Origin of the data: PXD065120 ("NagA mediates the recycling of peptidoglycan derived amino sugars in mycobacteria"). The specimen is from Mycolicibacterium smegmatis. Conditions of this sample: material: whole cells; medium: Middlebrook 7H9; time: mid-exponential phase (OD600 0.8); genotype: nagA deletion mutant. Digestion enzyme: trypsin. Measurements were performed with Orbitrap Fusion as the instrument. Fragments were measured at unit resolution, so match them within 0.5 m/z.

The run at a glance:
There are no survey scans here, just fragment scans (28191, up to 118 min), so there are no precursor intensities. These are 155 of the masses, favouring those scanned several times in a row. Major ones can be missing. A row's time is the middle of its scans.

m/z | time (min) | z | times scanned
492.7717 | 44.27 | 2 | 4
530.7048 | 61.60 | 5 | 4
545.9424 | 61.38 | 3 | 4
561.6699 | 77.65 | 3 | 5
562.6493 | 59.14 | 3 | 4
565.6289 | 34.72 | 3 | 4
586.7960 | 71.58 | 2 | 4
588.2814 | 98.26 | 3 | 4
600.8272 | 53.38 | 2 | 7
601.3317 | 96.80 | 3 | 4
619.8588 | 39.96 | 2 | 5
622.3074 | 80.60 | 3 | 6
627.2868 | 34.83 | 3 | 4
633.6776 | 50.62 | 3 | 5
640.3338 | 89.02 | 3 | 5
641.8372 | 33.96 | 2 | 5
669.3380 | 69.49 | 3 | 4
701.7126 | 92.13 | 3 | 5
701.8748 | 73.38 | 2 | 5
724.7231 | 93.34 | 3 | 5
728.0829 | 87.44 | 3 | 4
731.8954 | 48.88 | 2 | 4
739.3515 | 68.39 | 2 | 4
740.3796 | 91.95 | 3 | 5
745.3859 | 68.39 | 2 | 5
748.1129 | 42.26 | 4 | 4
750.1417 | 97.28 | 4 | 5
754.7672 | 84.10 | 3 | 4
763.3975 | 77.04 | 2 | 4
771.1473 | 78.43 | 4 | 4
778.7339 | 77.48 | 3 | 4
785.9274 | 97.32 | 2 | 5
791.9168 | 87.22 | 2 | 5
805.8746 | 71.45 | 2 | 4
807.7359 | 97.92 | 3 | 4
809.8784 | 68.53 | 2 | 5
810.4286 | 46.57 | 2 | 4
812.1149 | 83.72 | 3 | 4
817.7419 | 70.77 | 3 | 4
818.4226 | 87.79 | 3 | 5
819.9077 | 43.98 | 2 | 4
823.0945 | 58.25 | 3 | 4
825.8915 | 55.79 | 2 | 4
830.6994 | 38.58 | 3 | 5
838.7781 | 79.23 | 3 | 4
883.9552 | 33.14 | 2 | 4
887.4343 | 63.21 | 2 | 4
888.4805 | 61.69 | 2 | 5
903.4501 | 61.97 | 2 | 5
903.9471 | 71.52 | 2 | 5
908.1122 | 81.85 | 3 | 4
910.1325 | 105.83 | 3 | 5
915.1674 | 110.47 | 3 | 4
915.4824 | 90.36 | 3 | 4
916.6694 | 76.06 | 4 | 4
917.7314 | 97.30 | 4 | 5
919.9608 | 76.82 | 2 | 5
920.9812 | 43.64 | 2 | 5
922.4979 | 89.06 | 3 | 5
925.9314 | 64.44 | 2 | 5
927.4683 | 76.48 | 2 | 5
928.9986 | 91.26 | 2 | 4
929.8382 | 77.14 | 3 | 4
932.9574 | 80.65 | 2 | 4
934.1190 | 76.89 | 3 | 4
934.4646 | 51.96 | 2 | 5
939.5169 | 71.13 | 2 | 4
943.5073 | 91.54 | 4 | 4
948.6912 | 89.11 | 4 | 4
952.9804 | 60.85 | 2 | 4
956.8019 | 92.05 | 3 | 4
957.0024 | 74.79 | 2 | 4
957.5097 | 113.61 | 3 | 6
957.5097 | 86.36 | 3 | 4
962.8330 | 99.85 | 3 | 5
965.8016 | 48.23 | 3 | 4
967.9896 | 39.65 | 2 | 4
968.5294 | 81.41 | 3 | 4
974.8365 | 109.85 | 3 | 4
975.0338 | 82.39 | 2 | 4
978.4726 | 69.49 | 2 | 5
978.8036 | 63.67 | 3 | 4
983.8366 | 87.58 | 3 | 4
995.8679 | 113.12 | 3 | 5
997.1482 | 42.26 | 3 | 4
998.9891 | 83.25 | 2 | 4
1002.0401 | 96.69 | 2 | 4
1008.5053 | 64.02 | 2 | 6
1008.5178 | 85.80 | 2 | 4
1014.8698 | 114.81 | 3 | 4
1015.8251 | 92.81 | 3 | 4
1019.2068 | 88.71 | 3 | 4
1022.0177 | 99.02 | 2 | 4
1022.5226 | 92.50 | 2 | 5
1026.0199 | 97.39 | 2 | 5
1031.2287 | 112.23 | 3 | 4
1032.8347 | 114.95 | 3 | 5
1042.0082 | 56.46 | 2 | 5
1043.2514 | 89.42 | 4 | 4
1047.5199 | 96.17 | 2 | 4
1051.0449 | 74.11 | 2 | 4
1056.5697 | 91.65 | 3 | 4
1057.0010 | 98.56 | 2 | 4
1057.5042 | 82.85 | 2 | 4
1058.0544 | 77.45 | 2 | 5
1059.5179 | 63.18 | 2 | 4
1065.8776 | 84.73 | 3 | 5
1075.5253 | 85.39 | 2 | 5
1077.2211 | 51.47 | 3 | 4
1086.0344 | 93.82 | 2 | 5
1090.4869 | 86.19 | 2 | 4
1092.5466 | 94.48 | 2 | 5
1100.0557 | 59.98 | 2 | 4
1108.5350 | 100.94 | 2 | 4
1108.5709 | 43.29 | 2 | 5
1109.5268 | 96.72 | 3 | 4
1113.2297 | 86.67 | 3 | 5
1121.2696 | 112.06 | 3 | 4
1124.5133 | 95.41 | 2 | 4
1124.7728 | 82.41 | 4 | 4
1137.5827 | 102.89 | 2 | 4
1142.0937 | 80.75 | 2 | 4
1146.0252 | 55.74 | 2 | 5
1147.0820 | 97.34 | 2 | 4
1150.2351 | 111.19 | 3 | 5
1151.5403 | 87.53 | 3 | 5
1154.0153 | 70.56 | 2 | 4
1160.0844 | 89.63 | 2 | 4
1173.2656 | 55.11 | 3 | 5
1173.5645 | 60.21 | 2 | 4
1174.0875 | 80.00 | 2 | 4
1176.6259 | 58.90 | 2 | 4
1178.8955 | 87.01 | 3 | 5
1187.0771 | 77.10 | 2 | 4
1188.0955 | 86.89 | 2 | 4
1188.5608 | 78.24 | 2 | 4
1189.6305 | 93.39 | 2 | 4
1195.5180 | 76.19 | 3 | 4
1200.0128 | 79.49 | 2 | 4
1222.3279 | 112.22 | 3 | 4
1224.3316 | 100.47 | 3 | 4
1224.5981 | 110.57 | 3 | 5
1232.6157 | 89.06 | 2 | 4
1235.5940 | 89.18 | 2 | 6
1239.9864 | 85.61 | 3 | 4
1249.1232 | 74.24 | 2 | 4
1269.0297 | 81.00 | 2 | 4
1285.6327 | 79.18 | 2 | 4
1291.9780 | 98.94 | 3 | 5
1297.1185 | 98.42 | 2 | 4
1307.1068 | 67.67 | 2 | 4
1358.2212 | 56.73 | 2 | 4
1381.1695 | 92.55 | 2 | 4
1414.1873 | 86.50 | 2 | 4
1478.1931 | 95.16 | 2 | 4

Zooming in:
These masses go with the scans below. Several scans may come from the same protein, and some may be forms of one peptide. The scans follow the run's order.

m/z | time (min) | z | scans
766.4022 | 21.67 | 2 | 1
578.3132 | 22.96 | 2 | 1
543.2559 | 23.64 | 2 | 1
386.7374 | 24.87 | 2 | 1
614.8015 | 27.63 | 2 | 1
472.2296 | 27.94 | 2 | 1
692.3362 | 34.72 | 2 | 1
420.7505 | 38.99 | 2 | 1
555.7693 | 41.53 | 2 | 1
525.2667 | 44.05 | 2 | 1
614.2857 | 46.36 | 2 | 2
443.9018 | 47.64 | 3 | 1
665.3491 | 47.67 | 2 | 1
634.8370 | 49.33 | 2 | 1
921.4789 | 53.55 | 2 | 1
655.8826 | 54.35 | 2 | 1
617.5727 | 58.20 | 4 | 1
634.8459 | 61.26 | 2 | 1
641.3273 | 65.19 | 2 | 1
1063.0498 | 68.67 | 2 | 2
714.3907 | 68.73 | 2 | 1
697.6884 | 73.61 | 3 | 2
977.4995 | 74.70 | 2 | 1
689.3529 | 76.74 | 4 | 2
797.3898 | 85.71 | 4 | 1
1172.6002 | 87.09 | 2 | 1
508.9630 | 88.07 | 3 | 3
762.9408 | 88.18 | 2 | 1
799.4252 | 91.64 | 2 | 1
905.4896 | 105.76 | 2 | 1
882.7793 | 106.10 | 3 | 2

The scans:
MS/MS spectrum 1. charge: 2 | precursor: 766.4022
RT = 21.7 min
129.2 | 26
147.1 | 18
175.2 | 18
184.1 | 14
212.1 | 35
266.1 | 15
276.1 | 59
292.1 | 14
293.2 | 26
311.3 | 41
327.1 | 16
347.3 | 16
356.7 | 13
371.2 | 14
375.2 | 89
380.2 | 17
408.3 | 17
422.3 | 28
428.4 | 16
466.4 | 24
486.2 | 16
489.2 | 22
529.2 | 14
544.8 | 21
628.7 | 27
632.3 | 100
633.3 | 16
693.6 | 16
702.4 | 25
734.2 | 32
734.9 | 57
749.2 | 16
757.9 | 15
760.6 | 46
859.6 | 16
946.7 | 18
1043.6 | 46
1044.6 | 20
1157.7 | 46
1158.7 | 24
Ion assignments: 129.2 -> y1-H2O, 147.1 -> y1, 276.1 -> b2, 347.3 -> a3, 375.2 -> b3, 422.3 -> y3, 489.2 -> b4, 632.3 -> y5, 633.3 -> y5 13C, 760.6 -> y6, 859.6 -> y7, 1043.6 -> y9, 1044.6 -> y9 13C, 1157.7 -> y10, 1158.7 -> y10 13C
Proposed peptides:
* M[Oxidation]KVNPSVKPIC[Carbamidomethyl]DK (near certain, 99%)

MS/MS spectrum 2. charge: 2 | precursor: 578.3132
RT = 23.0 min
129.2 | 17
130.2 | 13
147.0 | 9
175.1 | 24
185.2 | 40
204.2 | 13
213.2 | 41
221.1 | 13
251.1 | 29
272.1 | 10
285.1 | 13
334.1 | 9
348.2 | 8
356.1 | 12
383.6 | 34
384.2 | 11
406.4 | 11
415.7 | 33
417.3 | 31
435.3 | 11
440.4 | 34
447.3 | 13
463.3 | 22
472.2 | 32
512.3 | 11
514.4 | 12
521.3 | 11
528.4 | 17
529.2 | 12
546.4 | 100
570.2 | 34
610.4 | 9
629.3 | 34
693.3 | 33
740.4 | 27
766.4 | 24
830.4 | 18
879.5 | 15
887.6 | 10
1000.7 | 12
Ion assignments: 129.2 -> y1-H2O, 147.0 -> y1, 185.2 -> a2, 204.2 -> y2, 213.2 -> b2, 348.2 -> y4, 415.7 -> y8^2, 435.3 -> a4, 463.3 -> b4, 472.2 -> y9^2, 546.4 -> y6, 570.2 -> prec-NH3^2, 610.4 -> b5, 693.3 -> y7, 830.4 -> y8
Proposed peptides:
* VLLHM[Oxidation]PTGSGK (near certain, 99%)

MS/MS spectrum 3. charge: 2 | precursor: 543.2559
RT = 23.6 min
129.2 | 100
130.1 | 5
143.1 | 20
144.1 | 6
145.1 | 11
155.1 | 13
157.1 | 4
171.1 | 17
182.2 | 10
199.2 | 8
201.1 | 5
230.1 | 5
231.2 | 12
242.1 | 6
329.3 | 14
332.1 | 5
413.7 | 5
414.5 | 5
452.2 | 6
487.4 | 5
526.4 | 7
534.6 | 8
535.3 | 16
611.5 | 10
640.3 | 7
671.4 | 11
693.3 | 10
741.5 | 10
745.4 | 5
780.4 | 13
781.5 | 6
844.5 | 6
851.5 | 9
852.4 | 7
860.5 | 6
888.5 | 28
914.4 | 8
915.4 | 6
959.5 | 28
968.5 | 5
Ion assignments: 143.1 -> a2, 157.1 -> y1-H2O, 171.1 -> b2, 242.1 -> b3, 329.3 -> b4, 452.2 -> y3, 487.4 -> b6, 844.5 -> y7
Proposed peptides:
* GLASGTM[Oxidation]YNR (near certain, 99%)

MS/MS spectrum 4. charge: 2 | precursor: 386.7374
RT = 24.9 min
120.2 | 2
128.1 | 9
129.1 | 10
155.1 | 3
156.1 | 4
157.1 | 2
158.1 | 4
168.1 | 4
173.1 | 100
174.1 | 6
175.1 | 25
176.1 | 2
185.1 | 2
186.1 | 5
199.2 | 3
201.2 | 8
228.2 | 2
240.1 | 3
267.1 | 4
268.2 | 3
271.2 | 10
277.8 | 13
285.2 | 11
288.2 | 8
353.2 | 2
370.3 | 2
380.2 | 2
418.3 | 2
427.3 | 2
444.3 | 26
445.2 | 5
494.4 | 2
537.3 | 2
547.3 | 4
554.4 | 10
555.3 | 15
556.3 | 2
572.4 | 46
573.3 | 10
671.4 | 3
Ion assignments: 158.1 -> y1-NH3, 173.1 -> a2, 175.1 -> y1, 201.2 -> b2, 271.2 -> y2-NH3, 288.2 -> y2, 444.3 -> y4, 445.2 -> y4 13C, 554.4 -> y5-H2O, 555.3 -> y5-NH3, 556.3 -> y5-NH3 13C, 572.4 -> y5, 573.3 -> y5 13C, 671.4 -> y6
Proposed peptides:
* TVQGVIR (near certain, 99%)

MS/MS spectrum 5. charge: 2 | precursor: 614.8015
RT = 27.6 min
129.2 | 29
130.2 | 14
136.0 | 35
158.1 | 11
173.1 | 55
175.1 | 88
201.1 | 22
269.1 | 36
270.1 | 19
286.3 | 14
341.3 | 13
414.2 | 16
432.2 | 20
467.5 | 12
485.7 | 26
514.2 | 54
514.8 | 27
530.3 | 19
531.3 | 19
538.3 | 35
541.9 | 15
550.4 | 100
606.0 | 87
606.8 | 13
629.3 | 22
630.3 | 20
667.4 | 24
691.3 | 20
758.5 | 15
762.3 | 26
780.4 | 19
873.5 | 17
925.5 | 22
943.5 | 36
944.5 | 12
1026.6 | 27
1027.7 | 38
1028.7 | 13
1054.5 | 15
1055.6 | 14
Ion assignments: 136.0 -> imm. Y, 158.1 -> y1-NH3, 175.1 -> y1, 269.1 -> b2-NH3, 286.3 -> b2, 432.2 -> b3-NH3, 538.3 -> y4, 550.4 -> y8^2, 606.0 -> prec-H2O^2, 667.4 -> y5, 691.3 -> b5, 762.3 -> b6, 780.4 -> y6, 925.5 -> b7, 943.5 -> y7, 944.5 -> y7 13C, 1054.5 -> b8
Proposed peptides:
* ERYIEAYER (near certain, 99%)

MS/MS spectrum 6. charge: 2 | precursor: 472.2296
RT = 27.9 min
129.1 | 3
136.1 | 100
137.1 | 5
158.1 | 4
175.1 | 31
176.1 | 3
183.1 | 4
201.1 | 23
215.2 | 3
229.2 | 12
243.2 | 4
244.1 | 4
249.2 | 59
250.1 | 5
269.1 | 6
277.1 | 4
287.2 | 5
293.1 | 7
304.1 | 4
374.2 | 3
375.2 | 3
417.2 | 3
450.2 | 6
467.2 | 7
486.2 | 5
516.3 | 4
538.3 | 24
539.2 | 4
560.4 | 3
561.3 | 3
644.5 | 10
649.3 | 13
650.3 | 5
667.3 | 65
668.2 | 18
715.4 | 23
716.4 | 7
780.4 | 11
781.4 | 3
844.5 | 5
Against scan 5, the neutral mass is about 285.14 Da lighter. The peaks in common include that scan's y1, y4, y5 and y6.
Ion assignments: 158.1 -> y1-NH3, 175.1 -> y1, 249.2 -> a2, 277.1 -> b2, 287.2 -> y2-NH3, 304.1 -> y2, 450.2 -> y3-NH3, 467.2 -> y3, 538.3 -> y4, 539.2 -> y4 13C, 649.3 -> y5-H2O, 667.3 -> y5, 668.2 -> y5 13C, 780.4 -> y6, 781.4 -> y6 13C
Proposed peptides:
* YIEAYER (near certain, 99%)

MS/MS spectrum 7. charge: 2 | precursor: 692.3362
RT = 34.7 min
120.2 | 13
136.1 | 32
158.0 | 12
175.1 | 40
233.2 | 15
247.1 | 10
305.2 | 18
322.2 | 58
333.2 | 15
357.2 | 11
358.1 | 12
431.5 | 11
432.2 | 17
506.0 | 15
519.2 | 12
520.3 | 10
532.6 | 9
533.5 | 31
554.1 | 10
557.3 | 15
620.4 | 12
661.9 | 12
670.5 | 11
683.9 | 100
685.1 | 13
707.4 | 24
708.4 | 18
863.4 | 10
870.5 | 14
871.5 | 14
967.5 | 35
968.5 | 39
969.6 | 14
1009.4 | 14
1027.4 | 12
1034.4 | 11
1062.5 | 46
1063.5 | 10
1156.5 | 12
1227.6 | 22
Ion assignments: 120.2 -> imm. F, 158.0 -> y1-NH3, 175.1 -> y1, 305.2 -> y2-NH3, 322.2 -> y2, 357.2 -> b3, 557.3 -> b5, 1027.4 -> y8, 1062.5 -> b9, 1063.5 -> b9 13C, 1156.5 -> y9, 1227.6 -> y10
Proposed peptides:
* RAEAEQFTEFR (near certain, 99%)

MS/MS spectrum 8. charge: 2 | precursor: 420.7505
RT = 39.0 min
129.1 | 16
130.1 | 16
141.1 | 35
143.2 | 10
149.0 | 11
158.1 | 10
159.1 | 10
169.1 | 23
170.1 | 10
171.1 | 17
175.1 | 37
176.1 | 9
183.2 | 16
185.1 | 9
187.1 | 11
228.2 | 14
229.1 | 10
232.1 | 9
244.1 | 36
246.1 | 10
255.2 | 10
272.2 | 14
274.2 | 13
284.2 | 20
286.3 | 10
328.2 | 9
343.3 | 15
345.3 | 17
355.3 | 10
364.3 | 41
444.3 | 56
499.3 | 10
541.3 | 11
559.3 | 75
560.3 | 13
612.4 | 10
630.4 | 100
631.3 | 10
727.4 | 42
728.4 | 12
Ion assignments: 158.1 -> y1-NH3, 175.1 -> y1, 183.2 -> a2, 232.1 -> y2, 345.3 -> y3, 364.3 -> y7^2, 444.3 -> y4, 541.3 -> y5-H2O, 559.3 -> y5, 560.3 -> y5 13C, 630.4 -> y6, 631.3 -> y6 13C, 727.4 -> y7, 728.4 -> y7 13C
Proposed peptides:
* IPADVLGR (near certain, 99%)

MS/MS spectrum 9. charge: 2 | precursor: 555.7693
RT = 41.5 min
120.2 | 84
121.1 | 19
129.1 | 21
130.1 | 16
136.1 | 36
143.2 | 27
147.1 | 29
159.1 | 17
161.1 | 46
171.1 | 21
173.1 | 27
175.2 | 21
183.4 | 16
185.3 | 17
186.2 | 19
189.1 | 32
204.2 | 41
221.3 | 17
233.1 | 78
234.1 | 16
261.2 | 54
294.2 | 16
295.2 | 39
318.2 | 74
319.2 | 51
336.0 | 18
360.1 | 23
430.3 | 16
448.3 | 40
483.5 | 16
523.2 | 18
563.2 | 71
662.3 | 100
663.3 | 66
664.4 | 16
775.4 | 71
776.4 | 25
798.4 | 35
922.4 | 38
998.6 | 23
Ion assignments: 120.2 -> imm. F, 129.1 -> y1-H2O, 147.1 -> y1, 161.1 -> a2, 171.1 -> b2-H2O, 189.1 -> b2, 204.2 -> y2, 318.2 -> b3-H2O, 319.2 -> y3, 448.3 -> y4, 563.2 -> y5, 662.3 -> y6, 775.4 -> y7, 776.4 -> y7 13C, 922.4 -> y8
Proposed peptides:
* STFLVDEDGK (near certain, 99%)

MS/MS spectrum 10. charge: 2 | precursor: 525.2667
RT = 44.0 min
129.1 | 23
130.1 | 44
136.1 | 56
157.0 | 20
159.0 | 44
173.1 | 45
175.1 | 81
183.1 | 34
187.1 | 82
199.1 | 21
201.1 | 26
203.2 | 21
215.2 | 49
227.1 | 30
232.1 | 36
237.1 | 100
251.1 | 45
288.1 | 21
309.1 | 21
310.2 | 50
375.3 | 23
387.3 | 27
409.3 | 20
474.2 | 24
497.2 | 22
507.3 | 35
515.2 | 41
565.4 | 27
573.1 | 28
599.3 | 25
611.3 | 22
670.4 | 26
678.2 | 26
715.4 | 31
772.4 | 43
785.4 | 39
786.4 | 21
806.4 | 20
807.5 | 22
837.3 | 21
Ion assignments: 136.1 -> imm. Y, 175.1 -> y1, 237.1 -> a2, 288.1 -> y2, 387.3 -> y3, 599.3 -> y5, 670.4 -> y6, 785.4 -> y7, 786.4 -> y7 13C
Proposed peptides:
* TYDAPDVLR (near certain, 99%)

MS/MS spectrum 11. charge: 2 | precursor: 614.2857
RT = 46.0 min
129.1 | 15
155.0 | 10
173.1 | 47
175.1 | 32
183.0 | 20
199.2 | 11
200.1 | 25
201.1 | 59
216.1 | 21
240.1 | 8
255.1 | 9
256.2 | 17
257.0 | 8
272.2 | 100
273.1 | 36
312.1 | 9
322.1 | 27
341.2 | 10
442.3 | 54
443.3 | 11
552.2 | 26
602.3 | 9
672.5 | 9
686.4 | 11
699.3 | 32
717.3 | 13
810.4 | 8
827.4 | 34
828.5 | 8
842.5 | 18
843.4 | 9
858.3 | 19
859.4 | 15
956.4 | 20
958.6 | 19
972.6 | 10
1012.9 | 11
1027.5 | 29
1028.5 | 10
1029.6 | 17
Against scan 7, this peptide measures about 156.10 Da lighter. The peaks in common include scan 7's y1, y2 and y8. Moved by the same mass: that scan's b3 to 201.1 (b2 here).
Ion assignments: 173.1 -> a2, 175.1 -> y1, 183.0 -> b2-H2O, 201.1 -> b2, 255.1 -> b3-NH3, 272.2 -> b3, 322.1 -> y2, 552.2 -> y4, 699.3 -> y5, 810.4 -> y6-NH3, 827.4 -> y6, 828.5 -> y6 13C, 956.4 -> y7, 1027.5 -> y8, 1028.5 -> y8 13C
Proposed peptides:
* AEAEQFTEFR (near certain, 99%)

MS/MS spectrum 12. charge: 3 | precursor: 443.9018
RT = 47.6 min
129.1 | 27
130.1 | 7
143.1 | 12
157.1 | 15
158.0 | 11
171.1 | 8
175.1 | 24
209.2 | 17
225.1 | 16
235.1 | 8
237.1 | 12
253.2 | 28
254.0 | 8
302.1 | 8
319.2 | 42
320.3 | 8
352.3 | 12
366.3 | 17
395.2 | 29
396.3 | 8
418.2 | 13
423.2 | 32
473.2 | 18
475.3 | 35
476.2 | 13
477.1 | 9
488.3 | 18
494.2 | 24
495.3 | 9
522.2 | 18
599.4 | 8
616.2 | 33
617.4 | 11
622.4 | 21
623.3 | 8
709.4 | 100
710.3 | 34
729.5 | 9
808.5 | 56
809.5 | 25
Ion assignments: 129.1 -> a2, 157.1 -> b2, 175.1 -> y1, 302.1 -> y3-NH3 or b6-H2O^2, 319.2 -> y3, 418.2 -> y4, 473.2 -> y9^2, 475.3 -> y5, 476.2 -> y5 13C, 522.2 -> b5, 616.2 -> y12^2, 622.4 -> y6, 623.3 -> y6 13C, 709.4 -> y7, 710.3 -> y7 13C, 808.5 -> y8, 809.5 -> y8 13C
Proposed peptides:
* VGLDHVSFGVGSR (near certain, 99%)

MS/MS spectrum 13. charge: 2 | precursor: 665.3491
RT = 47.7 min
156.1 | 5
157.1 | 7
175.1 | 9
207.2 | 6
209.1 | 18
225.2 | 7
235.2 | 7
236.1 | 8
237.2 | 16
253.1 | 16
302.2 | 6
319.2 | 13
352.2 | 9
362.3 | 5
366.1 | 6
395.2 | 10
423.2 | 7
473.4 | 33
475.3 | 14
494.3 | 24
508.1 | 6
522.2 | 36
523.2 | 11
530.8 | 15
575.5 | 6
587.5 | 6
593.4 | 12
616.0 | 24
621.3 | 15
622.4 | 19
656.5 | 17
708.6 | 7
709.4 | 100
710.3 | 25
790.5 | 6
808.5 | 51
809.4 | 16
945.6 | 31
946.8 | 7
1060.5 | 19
The same neutral mass as scan 12, at another charge and at about the same time. The peaks in common include scan 12's y1, y3, y5, y6, y7, y8, y9^2 and y12^2.
Ion assignments: 175.1 -> y1, 302.2 -> y3-NH3, 319.2 -> y3, 473.4 -> y9^2, 475.3 -> y5, 494.3 -> a5, 522.2 -> b5, 523.2 -> b5 13C, 530.8 -> y10^2, 587.5 -> y11^2, 593.4 -> a6, 616.0 -> y12^2, 621.3 -> b6, 622.4 -> y6, 656.5 -> prec-H2O^2, 708.6 -> b7, 709.4 -> y7, 710.3 -> y7 13C, 790.5 -> y8-H2O, 808.5 -> y8, 809.4 -> y8 13C, 945.6 -> y9, 946.8 -> y9 13C, 1060.5 -> y10
Proposed peptides:
* VGLDHVSFGVGSR (near certain, 99%)

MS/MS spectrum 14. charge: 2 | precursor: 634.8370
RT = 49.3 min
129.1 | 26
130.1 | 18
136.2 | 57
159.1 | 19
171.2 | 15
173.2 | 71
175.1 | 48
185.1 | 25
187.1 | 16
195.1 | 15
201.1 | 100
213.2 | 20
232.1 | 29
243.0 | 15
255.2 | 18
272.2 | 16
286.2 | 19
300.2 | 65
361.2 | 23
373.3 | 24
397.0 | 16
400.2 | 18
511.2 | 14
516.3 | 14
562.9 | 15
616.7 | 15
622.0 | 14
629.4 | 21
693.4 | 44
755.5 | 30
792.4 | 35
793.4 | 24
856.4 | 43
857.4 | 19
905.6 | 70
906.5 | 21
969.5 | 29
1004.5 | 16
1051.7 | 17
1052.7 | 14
Ion assignments: 136.2 -> imm. Y, 173.2 -> a2, 175.1 -> y1, 201.1 -> b2, 232.1 -> y2, 272.2 -> a3, 300.2 -> b3, 693.4 -> y6, 856.4 -> y7, 857.4 -> y7 13C, 969.5 -> y8
Proposed peptides:
* SLVLYSQM[Oxidation]VGR (near certain, 99%)

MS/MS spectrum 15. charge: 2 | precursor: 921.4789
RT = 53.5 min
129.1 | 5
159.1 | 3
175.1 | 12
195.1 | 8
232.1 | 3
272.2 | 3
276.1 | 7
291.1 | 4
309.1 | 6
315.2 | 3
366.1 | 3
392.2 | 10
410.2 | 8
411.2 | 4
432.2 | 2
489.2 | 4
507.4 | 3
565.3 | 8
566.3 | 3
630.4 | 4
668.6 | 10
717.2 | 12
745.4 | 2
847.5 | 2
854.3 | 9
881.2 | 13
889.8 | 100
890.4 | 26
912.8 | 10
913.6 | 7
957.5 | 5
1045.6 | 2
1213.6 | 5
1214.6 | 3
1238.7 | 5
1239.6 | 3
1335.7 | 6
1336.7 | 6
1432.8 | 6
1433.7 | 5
Ion assignments: 175.1 -> y1, 195.1 -> b2, 276.1 -> y2, 291.1 -> b3-H2O, 309.1 -> b3, 392.2 -> b4-H2O, 410.2 -> b4, 489.2 -> b5-H2O, 507.4 -> b5, 630.4 -> y6, 668.6 -> y13^2, 717.2 -> y14^2, 745.4 -> y7, 957.5 -> y9, 1238.7 -> y12, 1239.6 -> y12 13C, 1335.7 -> y13, 1336.7 -> y13 13C, 1432.8 -> y14, 1433.7 -> y14 13C
Proposed peptides:
* HGNTPPPALPDDIVAATR (near certain, 99%)

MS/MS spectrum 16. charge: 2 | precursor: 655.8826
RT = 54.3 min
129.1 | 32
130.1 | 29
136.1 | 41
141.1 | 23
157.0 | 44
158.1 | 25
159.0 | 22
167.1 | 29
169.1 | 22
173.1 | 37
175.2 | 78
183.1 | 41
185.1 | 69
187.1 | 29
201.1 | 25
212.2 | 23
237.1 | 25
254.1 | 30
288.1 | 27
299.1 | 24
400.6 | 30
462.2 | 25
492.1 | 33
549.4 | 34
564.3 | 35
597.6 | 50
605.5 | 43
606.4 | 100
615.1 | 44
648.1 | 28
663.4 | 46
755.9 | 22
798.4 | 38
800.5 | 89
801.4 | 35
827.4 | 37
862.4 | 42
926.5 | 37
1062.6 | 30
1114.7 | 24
Ion assignments: 136.1 -> imm. Y, 157.0 -> y1-H2O, 169.1 -> a2, 175.2 -> y1, 288.1 -> y2, 400.6 -> y6^2, 564.3 -> y4, 606.4 -> y10^2, 663.4 -> y5, 800.5 -> y6, 801.4 -> y6 13C, 1114.7 -> y9
Proposed peptides:
* VPNSLHVYLLR (near certain, 99%)

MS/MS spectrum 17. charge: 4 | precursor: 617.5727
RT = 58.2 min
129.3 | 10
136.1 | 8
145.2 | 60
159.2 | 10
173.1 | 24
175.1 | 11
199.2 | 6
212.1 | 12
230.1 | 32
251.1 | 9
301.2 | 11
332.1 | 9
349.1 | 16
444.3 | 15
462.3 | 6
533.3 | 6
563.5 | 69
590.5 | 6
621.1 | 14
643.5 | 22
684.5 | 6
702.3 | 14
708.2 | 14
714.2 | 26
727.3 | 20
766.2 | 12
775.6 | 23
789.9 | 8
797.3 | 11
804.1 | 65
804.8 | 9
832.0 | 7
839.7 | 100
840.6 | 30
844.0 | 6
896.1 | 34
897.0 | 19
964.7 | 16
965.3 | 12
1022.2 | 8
Ion assignments: 145.2 -> a2, 173.1 -> b2, 175.1 -> y1, 212.1 -> b3-H2O, 230.1 -> b3, 301.2 -> a4, 444.3 -> y4, 563.5 -> y10^2, 621.1 -> y11^2, 643.5 -> y18^3, 775.6 -> y14^2, 804.1 -> y15^2, 839.7 -> y16^2, 896.1 -> y17^2, 964.7 -> y18^2
Proposed peptides:
* TAGVPNHLAGPPDDERIPADVLGR (near certain, 99%)

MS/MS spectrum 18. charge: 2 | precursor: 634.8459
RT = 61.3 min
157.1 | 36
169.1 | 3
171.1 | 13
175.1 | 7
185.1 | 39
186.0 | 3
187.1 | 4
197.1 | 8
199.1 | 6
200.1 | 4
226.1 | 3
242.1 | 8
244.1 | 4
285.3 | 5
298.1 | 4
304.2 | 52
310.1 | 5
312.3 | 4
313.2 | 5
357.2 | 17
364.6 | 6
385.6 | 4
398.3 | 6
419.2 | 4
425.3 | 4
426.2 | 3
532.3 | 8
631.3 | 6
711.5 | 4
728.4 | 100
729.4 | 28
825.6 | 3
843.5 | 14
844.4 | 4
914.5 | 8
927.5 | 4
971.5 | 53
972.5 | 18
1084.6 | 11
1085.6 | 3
Ion assignments: 157.1 -> a2 or y1-H2O, 175.1 -> y1, 185.1 -> b2, 298.1 -> b3, 304.2 -> y2, 364.6 -> y6^2, 398.3 -> a5, 419.2 -> y3, 532.3 -> y4, 631.3 -> y5, 728.4 -> y6, 729.4 -> y6 13C, 843.5 -> y7, 844.4 -> y7 13C, 914.5 -> y8, 971.5 -> y9, 972.5 -> y9 13C, 1084.6 -> y10, 1085.6 -> y10 13C
Proposed peptides:
* ALIGADPVLDER (near certain, 99%)

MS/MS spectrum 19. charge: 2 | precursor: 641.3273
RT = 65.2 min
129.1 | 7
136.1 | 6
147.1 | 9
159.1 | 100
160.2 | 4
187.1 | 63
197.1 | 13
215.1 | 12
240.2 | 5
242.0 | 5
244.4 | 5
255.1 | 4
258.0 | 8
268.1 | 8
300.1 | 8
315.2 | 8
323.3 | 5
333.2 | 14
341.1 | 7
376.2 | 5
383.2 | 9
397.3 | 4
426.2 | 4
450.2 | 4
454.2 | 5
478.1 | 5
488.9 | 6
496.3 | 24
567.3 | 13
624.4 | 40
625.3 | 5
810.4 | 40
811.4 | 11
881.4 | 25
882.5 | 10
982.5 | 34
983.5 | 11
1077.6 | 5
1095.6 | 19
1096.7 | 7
Ion assignments: 129.1 -> y1-H2O, 136.1 -> imm. Y, 147.1 -> y1, 187.1 -> b2, 300.1 -> b3, 315.2 -> y3-H2O, 333.2 -> y3, 383.2 -> b4-H2O, 454.2 -> b5-H2O, 496.3 -> y4, 567.3 -> y5, 624.4 -> y6, 625.3 -> y6 13C, 810.4 -> y7, 811.4 -> y7 13C, 881.4 -> y8, 882.5 -> y8 13C, 982.5 -> y9, 983.5 -> y9 13C, 1077.6 -> y10-H2O, 1095.6 -> y10, 1096.7 -> y10 13C
Proposed peptides:
* SVLTAWGAYGEK (near certain, 99%)

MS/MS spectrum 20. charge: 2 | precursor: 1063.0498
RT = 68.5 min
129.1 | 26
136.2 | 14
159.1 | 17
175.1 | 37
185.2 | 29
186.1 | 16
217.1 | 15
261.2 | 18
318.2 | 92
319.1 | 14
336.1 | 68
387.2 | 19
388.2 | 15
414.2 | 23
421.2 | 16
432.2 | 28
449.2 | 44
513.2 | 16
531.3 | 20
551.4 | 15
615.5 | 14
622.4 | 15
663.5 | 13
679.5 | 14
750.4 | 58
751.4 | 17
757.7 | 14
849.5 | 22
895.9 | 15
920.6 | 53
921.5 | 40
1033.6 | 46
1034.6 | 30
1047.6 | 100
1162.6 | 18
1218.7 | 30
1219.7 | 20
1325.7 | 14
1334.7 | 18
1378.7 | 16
Ion assignments: 136.2 -> imm. Y, 175.1 -> y1, 318.2 -> b3-H2O, 336.1 -> b3, 388.2 -> y3, 421.2 -> a4, 432.2 -> b4-NH3, 449.2 -> b4, 531.3 -> b5-NH3, 551.4 -> y4, 663.5 -> b6, 679.5 -> y5, 750.4 -> y6, 751.4 -> y6 13C, 849.5 -> y7, 920.6 -> y8, 1033.6 -> y9, 1034.6 -> y9 13C, 1218.7 -> y11, 1219.7 -> y11 13C
Proposed peptides:
* STFLVDEDGKIAVAQYNVR (near certain, 99%)

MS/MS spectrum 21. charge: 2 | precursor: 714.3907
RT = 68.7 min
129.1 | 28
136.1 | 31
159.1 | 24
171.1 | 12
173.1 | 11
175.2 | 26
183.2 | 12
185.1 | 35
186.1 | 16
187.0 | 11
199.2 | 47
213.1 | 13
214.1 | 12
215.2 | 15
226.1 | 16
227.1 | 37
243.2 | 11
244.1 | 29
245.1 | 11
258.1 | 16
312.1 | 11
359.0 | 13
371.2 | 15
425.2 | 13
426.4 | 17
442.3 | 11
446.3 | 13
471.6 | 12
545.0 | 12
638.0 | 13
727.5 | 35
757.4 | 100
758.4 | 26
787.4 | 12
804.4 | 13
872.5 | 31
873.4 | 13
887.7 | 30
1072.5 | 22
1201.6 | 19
Ion assignments: 175.2 -> y1, 199.2 -> a2, 227.1 -> b2, 425.2 -> b4-H2O, 446.3 -> y4, 757.4 -> y7, 758.4 -> y7 13C, 872.5 -> y8, 873.4 -> y8 13C, 1072.5 -> y10, 1201.6 -> y11
Proposed peptides:
* LLESLDPTLSSPR (near certain, 99%)

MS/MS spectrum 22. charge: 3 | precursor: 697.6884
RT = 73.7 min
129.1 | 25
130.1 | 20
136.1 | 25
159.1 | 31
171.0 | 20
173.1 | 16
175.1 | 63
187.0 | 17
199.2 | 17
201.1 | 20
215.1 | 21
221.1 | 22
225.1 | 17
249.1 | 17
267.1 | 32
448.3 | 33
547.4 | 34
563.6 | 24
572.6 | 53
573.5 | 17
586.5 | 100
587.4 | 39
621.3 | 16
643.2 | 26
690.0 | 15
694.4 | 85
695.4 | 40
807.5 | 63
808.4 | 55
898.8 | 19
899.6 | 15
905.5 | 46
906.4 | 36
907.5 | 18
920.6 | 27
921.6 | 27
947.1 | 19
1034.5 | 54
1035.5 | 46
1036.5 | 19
Ion assignments: 136.1 -> imm. Y, 175.1 -> y1, 215.1 -> a2, 225.1 -> b2-H2O or y4^2, 448.3 -> y4, 547.4 -> y5, 572.6 -> b14^3, 586.5 -> b9^2, 694.4 -> y6, 695.4 -> y6 13C, 807.5 -> y7, 905.5 -> b7, 920.6 -> y8, 1034.5 -> b8
Proposed peptides:
* EIYRIDDEHLLFVASDR (near certain, 99%)

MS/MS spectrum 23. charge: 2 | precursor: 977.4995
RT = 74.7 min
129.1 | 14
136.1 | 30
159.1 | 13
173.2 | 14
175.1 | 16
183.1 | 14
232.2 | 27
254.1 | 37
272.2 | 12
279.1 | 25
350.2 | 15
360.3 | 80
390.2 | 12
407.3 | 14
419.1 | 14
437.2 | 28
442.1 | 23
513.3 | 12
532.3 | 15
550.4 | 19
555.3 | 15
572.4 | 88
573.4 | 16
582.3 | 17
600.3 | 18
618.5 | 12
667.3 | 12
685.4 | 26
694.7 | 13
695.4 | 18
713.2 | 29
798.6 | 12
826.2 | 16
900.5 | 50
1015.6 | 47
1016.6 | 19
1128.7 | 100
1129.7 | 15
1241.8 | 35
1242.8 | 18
Ion assignments: 136.1 -> imm. Y, 173.2 -> a2, 175.1 -> y1, 183.1 -> b2-H2O, 232.2 -> y2, 254.1 -> b3-H2O, 272.2 -> b3, 360.3 -> y3, 407.3 -> a4, 532.3 -> b5-H2O, 550.4 -> b5, 555.3 -> y5-NH3, 572.4 -> y5, 573.4 -> y5 13C, 667.3 -> y6-H2O, 685.4 -> y6 or a6, 695.4 -> b6-H2O, 713.2 -> b6, 798.6 -> a7, 826.2 -> b7, 900.5 -> y8, 1015.6 -> y9, 1016.6 -> y9 13C, 1128.7 -> y10, 1129.7 -> y10 13C, 1241.8 -> y11, 1242.8 -> y11 13C
Proposed peptides:
* ISAYDYILDSQIPDKGR (near certain, 99%)

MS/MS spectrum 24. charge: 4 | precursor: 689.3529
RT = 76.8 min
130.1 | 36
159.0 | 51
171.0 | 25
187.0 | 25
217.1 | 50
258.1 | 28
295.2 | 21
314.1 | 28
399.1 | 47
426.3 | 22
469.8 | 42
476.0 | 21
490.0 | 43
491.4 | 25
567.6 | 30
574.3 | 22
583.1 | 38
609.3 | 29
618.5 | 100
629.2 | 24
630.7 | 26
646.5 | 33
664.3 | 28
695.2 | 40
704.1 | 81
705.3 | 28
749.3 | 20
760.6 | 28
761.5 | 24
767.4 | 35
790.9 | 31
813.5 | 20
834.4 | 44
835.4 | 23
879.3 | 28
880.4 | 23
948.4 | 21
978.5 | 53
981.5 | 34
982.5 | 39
Ion assignments: 130.1 -> y1-NH3, 159.0 -> imm. W, 217.1 -> b2, 399.1 -> y3, 469.8 -> y13^3, 490.0 -> b9^2, 491.4 -> y8^2, 583.1 -> b10^2, 618.5 -> b11^2, 629.2 -> b6, 664.3 -> y5, 704.1 -> y13^2, 749.3 -> b7-NH3 or y20-H2O^3, 760.6 -> y14^2, 834.4 -> y7, 835.4 -> y7 13C, 879.3 -> b8, 978.5 -> b9, 981.5 -> y8
Proposed peptides:
* TDAGFHHIVWALPGGTLFGIHQHDK (very likely, 90%)

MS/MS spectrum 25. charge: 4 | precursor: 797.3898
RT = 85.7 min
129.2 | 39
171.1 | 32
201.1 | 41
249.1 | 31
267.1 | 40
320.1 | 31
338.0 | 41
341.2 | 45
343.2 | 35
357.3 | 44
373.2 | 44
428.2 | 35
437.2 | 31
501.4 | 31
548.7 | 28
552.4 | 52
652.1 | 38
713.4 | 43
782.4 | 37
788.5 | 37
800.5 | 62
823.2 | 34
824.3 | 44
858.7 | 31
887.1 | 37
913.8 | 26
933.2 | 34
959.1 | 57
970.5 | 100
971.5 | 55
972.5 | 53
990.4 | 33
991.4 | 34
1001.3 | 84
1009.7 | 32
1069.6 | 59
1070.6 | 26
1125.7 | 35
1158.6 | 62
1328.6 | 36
Ion assignments: 129.2 -> y1-H2O, 357.3 -> y6^2, 373.2 -> y3, 501.4 -> y4, 713.4 -> y6, 800.5 -> y7, 970.5 -> y9, 971.5 -> y9 13C, 1069.6 -> y10, 1070.6 -> y10 13C
Proposed peptides:
* QAC[Carbamidomethyl]DFRDNLAELNDAGLDVVGISPDKPEK (very likely, 90%)

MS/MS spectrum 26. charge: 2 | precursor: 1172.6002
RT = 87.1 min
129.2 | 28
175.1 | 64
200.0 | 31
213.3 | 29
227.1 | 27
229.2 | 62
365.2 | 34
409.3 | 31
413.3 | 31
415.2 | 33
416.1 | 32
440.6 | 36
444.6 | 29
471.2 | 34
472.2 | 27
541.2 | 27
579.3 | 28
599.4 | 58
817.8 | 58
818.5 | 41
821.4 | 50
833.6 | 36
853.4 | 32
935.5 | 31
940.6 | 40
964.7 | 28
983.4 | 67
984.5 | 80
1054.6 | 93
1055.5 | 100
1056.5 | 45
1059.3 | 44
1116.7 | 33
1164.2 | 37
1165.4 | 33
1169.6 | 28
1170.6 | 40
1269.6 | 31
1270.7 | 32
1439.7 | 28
Ion assignments: 175.1 -> y1, 229.2 -> b2, 409.3 -> y3, 471.2 -> b4, 579.3 -> y5, 983.4 -> y9, 1054.6 -> y10, 1169.6 -> y11
Proposed peptides:
* LDELGIAHGGIVDAPYGSGLSFR (very likely, 90%)

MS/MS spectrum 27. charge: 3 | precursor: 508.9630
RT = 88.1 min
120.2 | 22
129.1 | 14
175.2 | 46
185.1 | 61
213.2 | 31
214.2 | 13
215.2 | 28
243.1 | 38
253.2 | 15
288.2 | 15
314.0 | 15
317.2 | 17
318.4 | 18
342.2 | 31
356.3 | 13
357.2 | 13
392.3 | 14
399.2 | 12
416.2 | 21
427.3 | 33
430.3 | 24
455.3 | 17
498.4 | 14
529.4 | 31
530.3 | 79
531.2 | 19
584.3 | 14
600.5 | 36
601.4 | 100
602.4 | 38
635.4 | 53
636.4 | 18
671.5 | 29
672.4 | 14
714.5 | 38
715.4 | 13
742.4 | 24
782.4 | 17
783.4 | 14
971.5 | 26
Ion assignments: 175.2 -> y1, 185.1 -> a2, 213.2 -> b2, 288.2 -> y2, 342.2 -> b3 or b7^2, 399.2 -> y3-NH3, 416.2 -> y3, 427.3 -> a4, 455.3 -> b4, 498.4 -> b10^2, 530.3 -> y4, 531.2 -> y4 13C, 584.3 -> y5-NH3, 601.4 -> y5, 602.4 -> y5 13C, 714.5 -> y6, 715.4 -> y6 13C, 971.5 -> y9
Proposed peptides:
* VIELVGAELANQLR (near certain, 99%)

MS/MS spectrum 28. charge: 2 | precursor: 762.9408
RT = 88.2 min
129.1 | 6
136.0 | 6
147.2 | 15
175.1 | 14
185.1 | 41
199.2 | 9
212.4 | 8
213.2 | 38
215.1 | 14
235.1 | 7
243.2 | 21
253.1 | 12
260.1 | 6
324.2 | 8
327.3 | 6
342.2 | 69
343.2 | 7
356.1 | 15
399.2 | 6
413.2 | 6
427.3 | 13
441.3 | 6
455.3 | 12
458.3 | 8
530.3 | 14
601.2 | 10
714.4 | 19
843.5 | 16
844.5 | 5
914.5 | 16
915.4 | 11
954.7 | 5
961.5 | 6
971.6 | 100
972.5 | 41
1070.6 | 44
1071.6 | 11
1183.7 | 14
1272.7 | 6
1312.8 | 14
Same neutral mass as scan 27, in a different charge state and at about the same time. Recurring here: that scan's b2, b4, y1, y4, y5, y6 and y9.
Ion assignments: 175.1 -> y1, 185.1 -> a2, 213.2 -> b2, 324.2 -> b3-H2O, 342.2 -> b3, 399.2 -> y3-NH3, 413.2 -> y7-H2O^2, 427.3 -> a4, 455.3 -> b4, 530.3 -> y4, 601.2 -> y5, 714.4 -> y6, 843.5 -> y7, 844.5 -> y7 13C, 914.5 -> y8, 915.4 -> y8 13C, 971.6 -> y9, 972.5 -> y9 13C, 1070.6 -> y10, 1071.6 -> y10 13C, 1183.7 -> y11, 1312.8 -> y12
Proposed peptides:
* VIELVGAELANQLR (near certain, 99%)

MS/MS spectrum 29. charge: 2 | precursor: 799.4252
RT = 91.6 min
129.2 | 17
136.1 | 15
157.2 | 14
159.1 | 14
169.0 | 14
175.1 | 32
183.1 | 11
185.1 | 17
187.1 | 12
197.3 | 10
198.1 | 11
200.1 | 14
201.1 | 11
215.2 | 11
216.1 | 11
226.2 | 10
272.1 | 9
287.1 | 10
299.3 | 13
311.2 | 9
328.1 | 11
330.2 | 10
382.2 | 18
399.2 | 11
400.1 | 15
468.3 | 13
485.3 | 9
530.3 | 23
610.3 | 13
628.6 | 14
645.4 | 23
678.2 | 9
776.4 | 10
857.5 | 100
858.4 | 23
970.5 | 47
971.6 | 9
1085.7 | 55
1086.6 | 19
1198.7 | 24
Ion assignments: 157.2 -> a2 or y1-H2O, 175.1 -> y1, 185.1 -> b2, 287.1 -> y2-NH3, 299.3 -> b3, 382.2 -> b4-H2O, 399.2 -> y3-H2O, 400.1 -> b4, 485.3 -> a5, 530.3 -> y4, 610.3 -> b6-H2O, 645.4 -> y5, 857.5 -> y7, 858.4 -> y7 13C, 970.5 -> y8, 971.6 -> y8 13C, 1085.7 -> y9, 1086.6 -> y9 13C, 1198.7 -> y10
Proposed peptides:
* LANTLDIPDDILER (near certain, 99%)

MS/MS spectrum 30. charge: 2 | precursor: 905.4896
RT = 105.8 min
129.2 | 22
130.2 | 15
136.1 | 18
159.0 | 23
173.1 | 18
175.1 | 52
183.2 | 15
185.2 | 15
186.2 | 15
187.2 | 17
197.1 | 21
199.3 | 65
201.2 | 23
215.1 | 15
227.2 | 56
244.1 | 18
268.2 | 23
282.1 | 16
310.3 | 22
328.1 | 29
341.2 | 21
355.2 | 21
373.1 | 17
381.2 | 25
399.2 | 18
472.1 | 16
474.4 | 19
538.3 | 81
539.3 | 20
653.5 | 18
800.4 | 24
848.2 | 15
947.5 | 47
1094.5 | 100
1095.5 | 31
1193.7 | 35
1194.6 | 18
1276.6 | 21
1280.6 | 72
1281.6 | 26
Ion assignments: 175.1 -> y1, 199.3 -> a2, 227.2 -> b2, 310.3 -> b3-H2O, 328.1 -> b3, 381.2 -> b4-H2O, 399.2 -> b4, 474.4 -> y7^2, 538.3 -> y4, 539.3 -> y4 13C, 653.5 -> y5, 800.4 -> y6, 947.5 -> y7, 1094.5 -> y8, 1095.5 -> y8 13C, 1193.7 -> y9, 1194.6 -> y9 13C, 1280.6 -> y10, 1281.6 -> y10 13C
Proposed peptides:
* ILTAMSVFFFDHLLR (near certain, 99%)

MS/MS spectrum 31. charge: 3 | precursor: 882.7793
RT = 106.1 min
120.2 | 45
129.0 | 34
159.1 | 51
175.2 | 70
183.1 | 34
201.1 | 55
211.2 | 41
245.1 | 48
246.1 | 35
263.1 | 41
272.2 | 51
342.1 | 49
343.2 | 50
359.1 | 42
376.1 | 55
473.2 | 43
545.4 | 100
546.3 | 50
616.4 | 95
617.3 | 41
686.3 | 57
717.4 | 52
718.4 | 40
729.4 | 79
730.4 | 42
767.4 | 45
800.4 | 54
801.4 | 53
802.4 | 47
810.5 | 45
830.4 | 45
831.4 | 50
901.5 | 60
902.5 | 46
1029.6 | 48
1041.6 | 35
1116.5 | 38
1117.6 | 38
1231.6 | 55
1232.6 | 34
Ion assignments: 175.2 -> y1, 246.1 -> y2, 263.1 -> b2, 359.1 -> y3 or b6^2, 376.1 -> b3, 545.4 -> y5, 616.4 -> y6 or y13^2, 717.4 -> b6, 729.4 -> y7, 800.4 -> y8, 830.4 -> b7, 901.5 -> y9, 1116.5 -> y12, 1231.6 -> y13, 1232.6 -> y13 13C
Proposed peptides:
* M[Oxidation]DLGFHIPIFDIDGGTTAIAGELAR (near certain, 99%)

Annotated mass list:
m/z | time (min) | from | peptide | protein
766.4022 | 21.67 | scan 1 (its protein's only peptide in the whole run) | M[Oxidation]KVNPSVKPIC[Carbamidomethyl]DK | rpmJ (rests on one peptide)
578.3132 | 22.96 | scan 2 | VLLHM[Oxidation]PTGSGK | Type III restriction enzyme (I7F7X4)
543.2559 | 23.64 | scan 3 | GLASGTM[Oxidation]YNR | Acyl-CoA thioesterase (I7G3N4)
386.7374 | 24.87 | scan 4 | TVQGVIR | thioredoxin-dependent peroxiredoxin (A0R1H3)
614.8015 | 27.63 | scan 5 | ERYIEAYER | purC
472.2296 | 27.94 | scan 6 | YIEAYER | purC
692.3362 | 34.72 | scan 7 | RAEAEQFTEFR | Glyoxalase/bleomycin resistance protein/dioxygenase (A0R0A1)
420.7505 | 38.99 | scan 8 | IPADVLGR | purC
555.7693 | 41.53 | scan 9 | STFLVDEDGK | thioredoxin-dependent peroxiredoxin (A0R1H3)
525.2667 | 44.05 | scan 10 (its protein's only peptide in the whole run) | TYDAPDVLR | Dihydrodipicolinate reductase (I7G788) (rests on one peptide)
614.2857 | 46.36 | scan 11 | AEAEQFTEFR | Glyoxalase/bleomycin resistance protein/dioxygenase (A0R0A1)
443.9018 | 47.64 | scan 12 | VGLDHVSFGVGSR | Glyoxalase/bleomycin resistance protein/dioxygenase (A0R0A1)
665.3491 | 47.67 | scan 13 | VGLDHVSFGVGSR | Glyoxalase/bleomycin resistance protein/dioxygenase (A0R0A1)
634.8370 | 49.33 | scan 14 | SLVLYSQM[Oxidation]VGR | Type III restriction enzyme (I7F7X4)
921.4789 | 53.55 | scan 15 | HGNTPPPALPDDIVAATR | purC
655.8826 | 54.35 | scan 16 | VPNSLHVYLLR | Acyl-CoA thioesterase (I7G3N4)
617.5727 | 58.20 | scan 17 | TAGVPNHLAGPPDDERIPADVLGR | purC
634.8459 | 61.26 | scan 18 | ALIGADPVLDER | Glyoxalase/bleomycin resistance protein/dioxygenase (A0R0A1)
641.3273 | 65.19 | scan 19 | SVLTAWGAYGEK | thioredoxin-dependent peroxiredoxin (A0R1H3)
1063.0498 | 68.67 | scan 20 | STFLVDEDGKIAVAQYNVR | thioredoxin-dependent peroxiredoxin (A0R1H3)
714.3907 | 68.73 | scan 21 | LLESLDPTLSSPR | Type III restriction enzyme (I7F7X4)
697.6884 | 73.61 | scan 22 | EIYRIDDEHLLFVASDR | purC
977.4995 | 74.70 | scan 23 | ISAYDYILDSQIPDKGR | purC
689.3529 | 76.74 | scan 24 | TDAGFHHIVWALPGGTLFGIHQHDK | Glyoxalase/bleomycin resistance protein/dioxygenase (A0R0A1)
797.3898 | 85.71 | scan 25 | QAC[Carbamidomethyl]DFRDNLAELNDAGLDVVGISPDKPEK | thioredoxin-dependent peroxiredoxin (A0R1H3)
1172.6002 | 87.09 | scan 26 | LDELGIAHGGIVDAPYGSGLSFR | Glyoxalase/bleomycin resistance protein/dioxygenase (A0R0A1)
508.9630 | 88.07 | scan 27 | VIELVGAELANQLR | purC
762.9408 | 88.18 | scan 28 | VIELVGAELANQLR | purC
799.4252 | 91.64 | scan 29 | LANTLDIPDDILER | Type III restriction enzyme (I7F7X4)
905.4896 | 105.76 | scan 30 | ILTAMSVFFFDHLLR | purC
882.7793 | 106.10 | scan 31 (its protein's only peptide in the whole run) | M[Oxidation]DLGFHIPIFDIDGGTTAIAGELAR | Monooxygenase (A0QT84) (rests on one peptide)

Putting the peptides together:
- Scans 2, 14, 21 and 29: 4 peptides of Type III restriction enzyme (MSMEI_1204, I7F7X4). These scans cover residues 58-70, 188-198, 399-412 and 516-526 of its 566 residues.
- Scans 3 and 16: 2 peptides of Acyl-CoA thioesterase (MSMEI_3723, I7G3N4). These scans cover residues 56-66 and 255-264 of its 283 residues.
- Scans 4, 9, 19, 20 and 25: 5 peptides of thioredoxin-dependent peroxiredoxin (MSMEG_4753, A0R1H3). These scans cover residues 52-80, 101-112 and 118-143 of its 157 residues.
- Scans 5, 6, 8, 15, 17, 22, 23, 27, 28 and 30: 9 peptides of Phosphoribosylaminoimidazole-succinocarboxamide synthase (purC, A0R4I0). These scans cover residues 18-90, 164-177 and 261-287 of its 299 residues.
- Scans 7, 11, 12, 13, 18, 24 and 26: 6 peptides of Glyoxalase/bleomycin resistance protein/dioxygenase (MSMEG_4313, A0R0A1). These scans cover residues 33-93 and 103-125 of its 138 residues.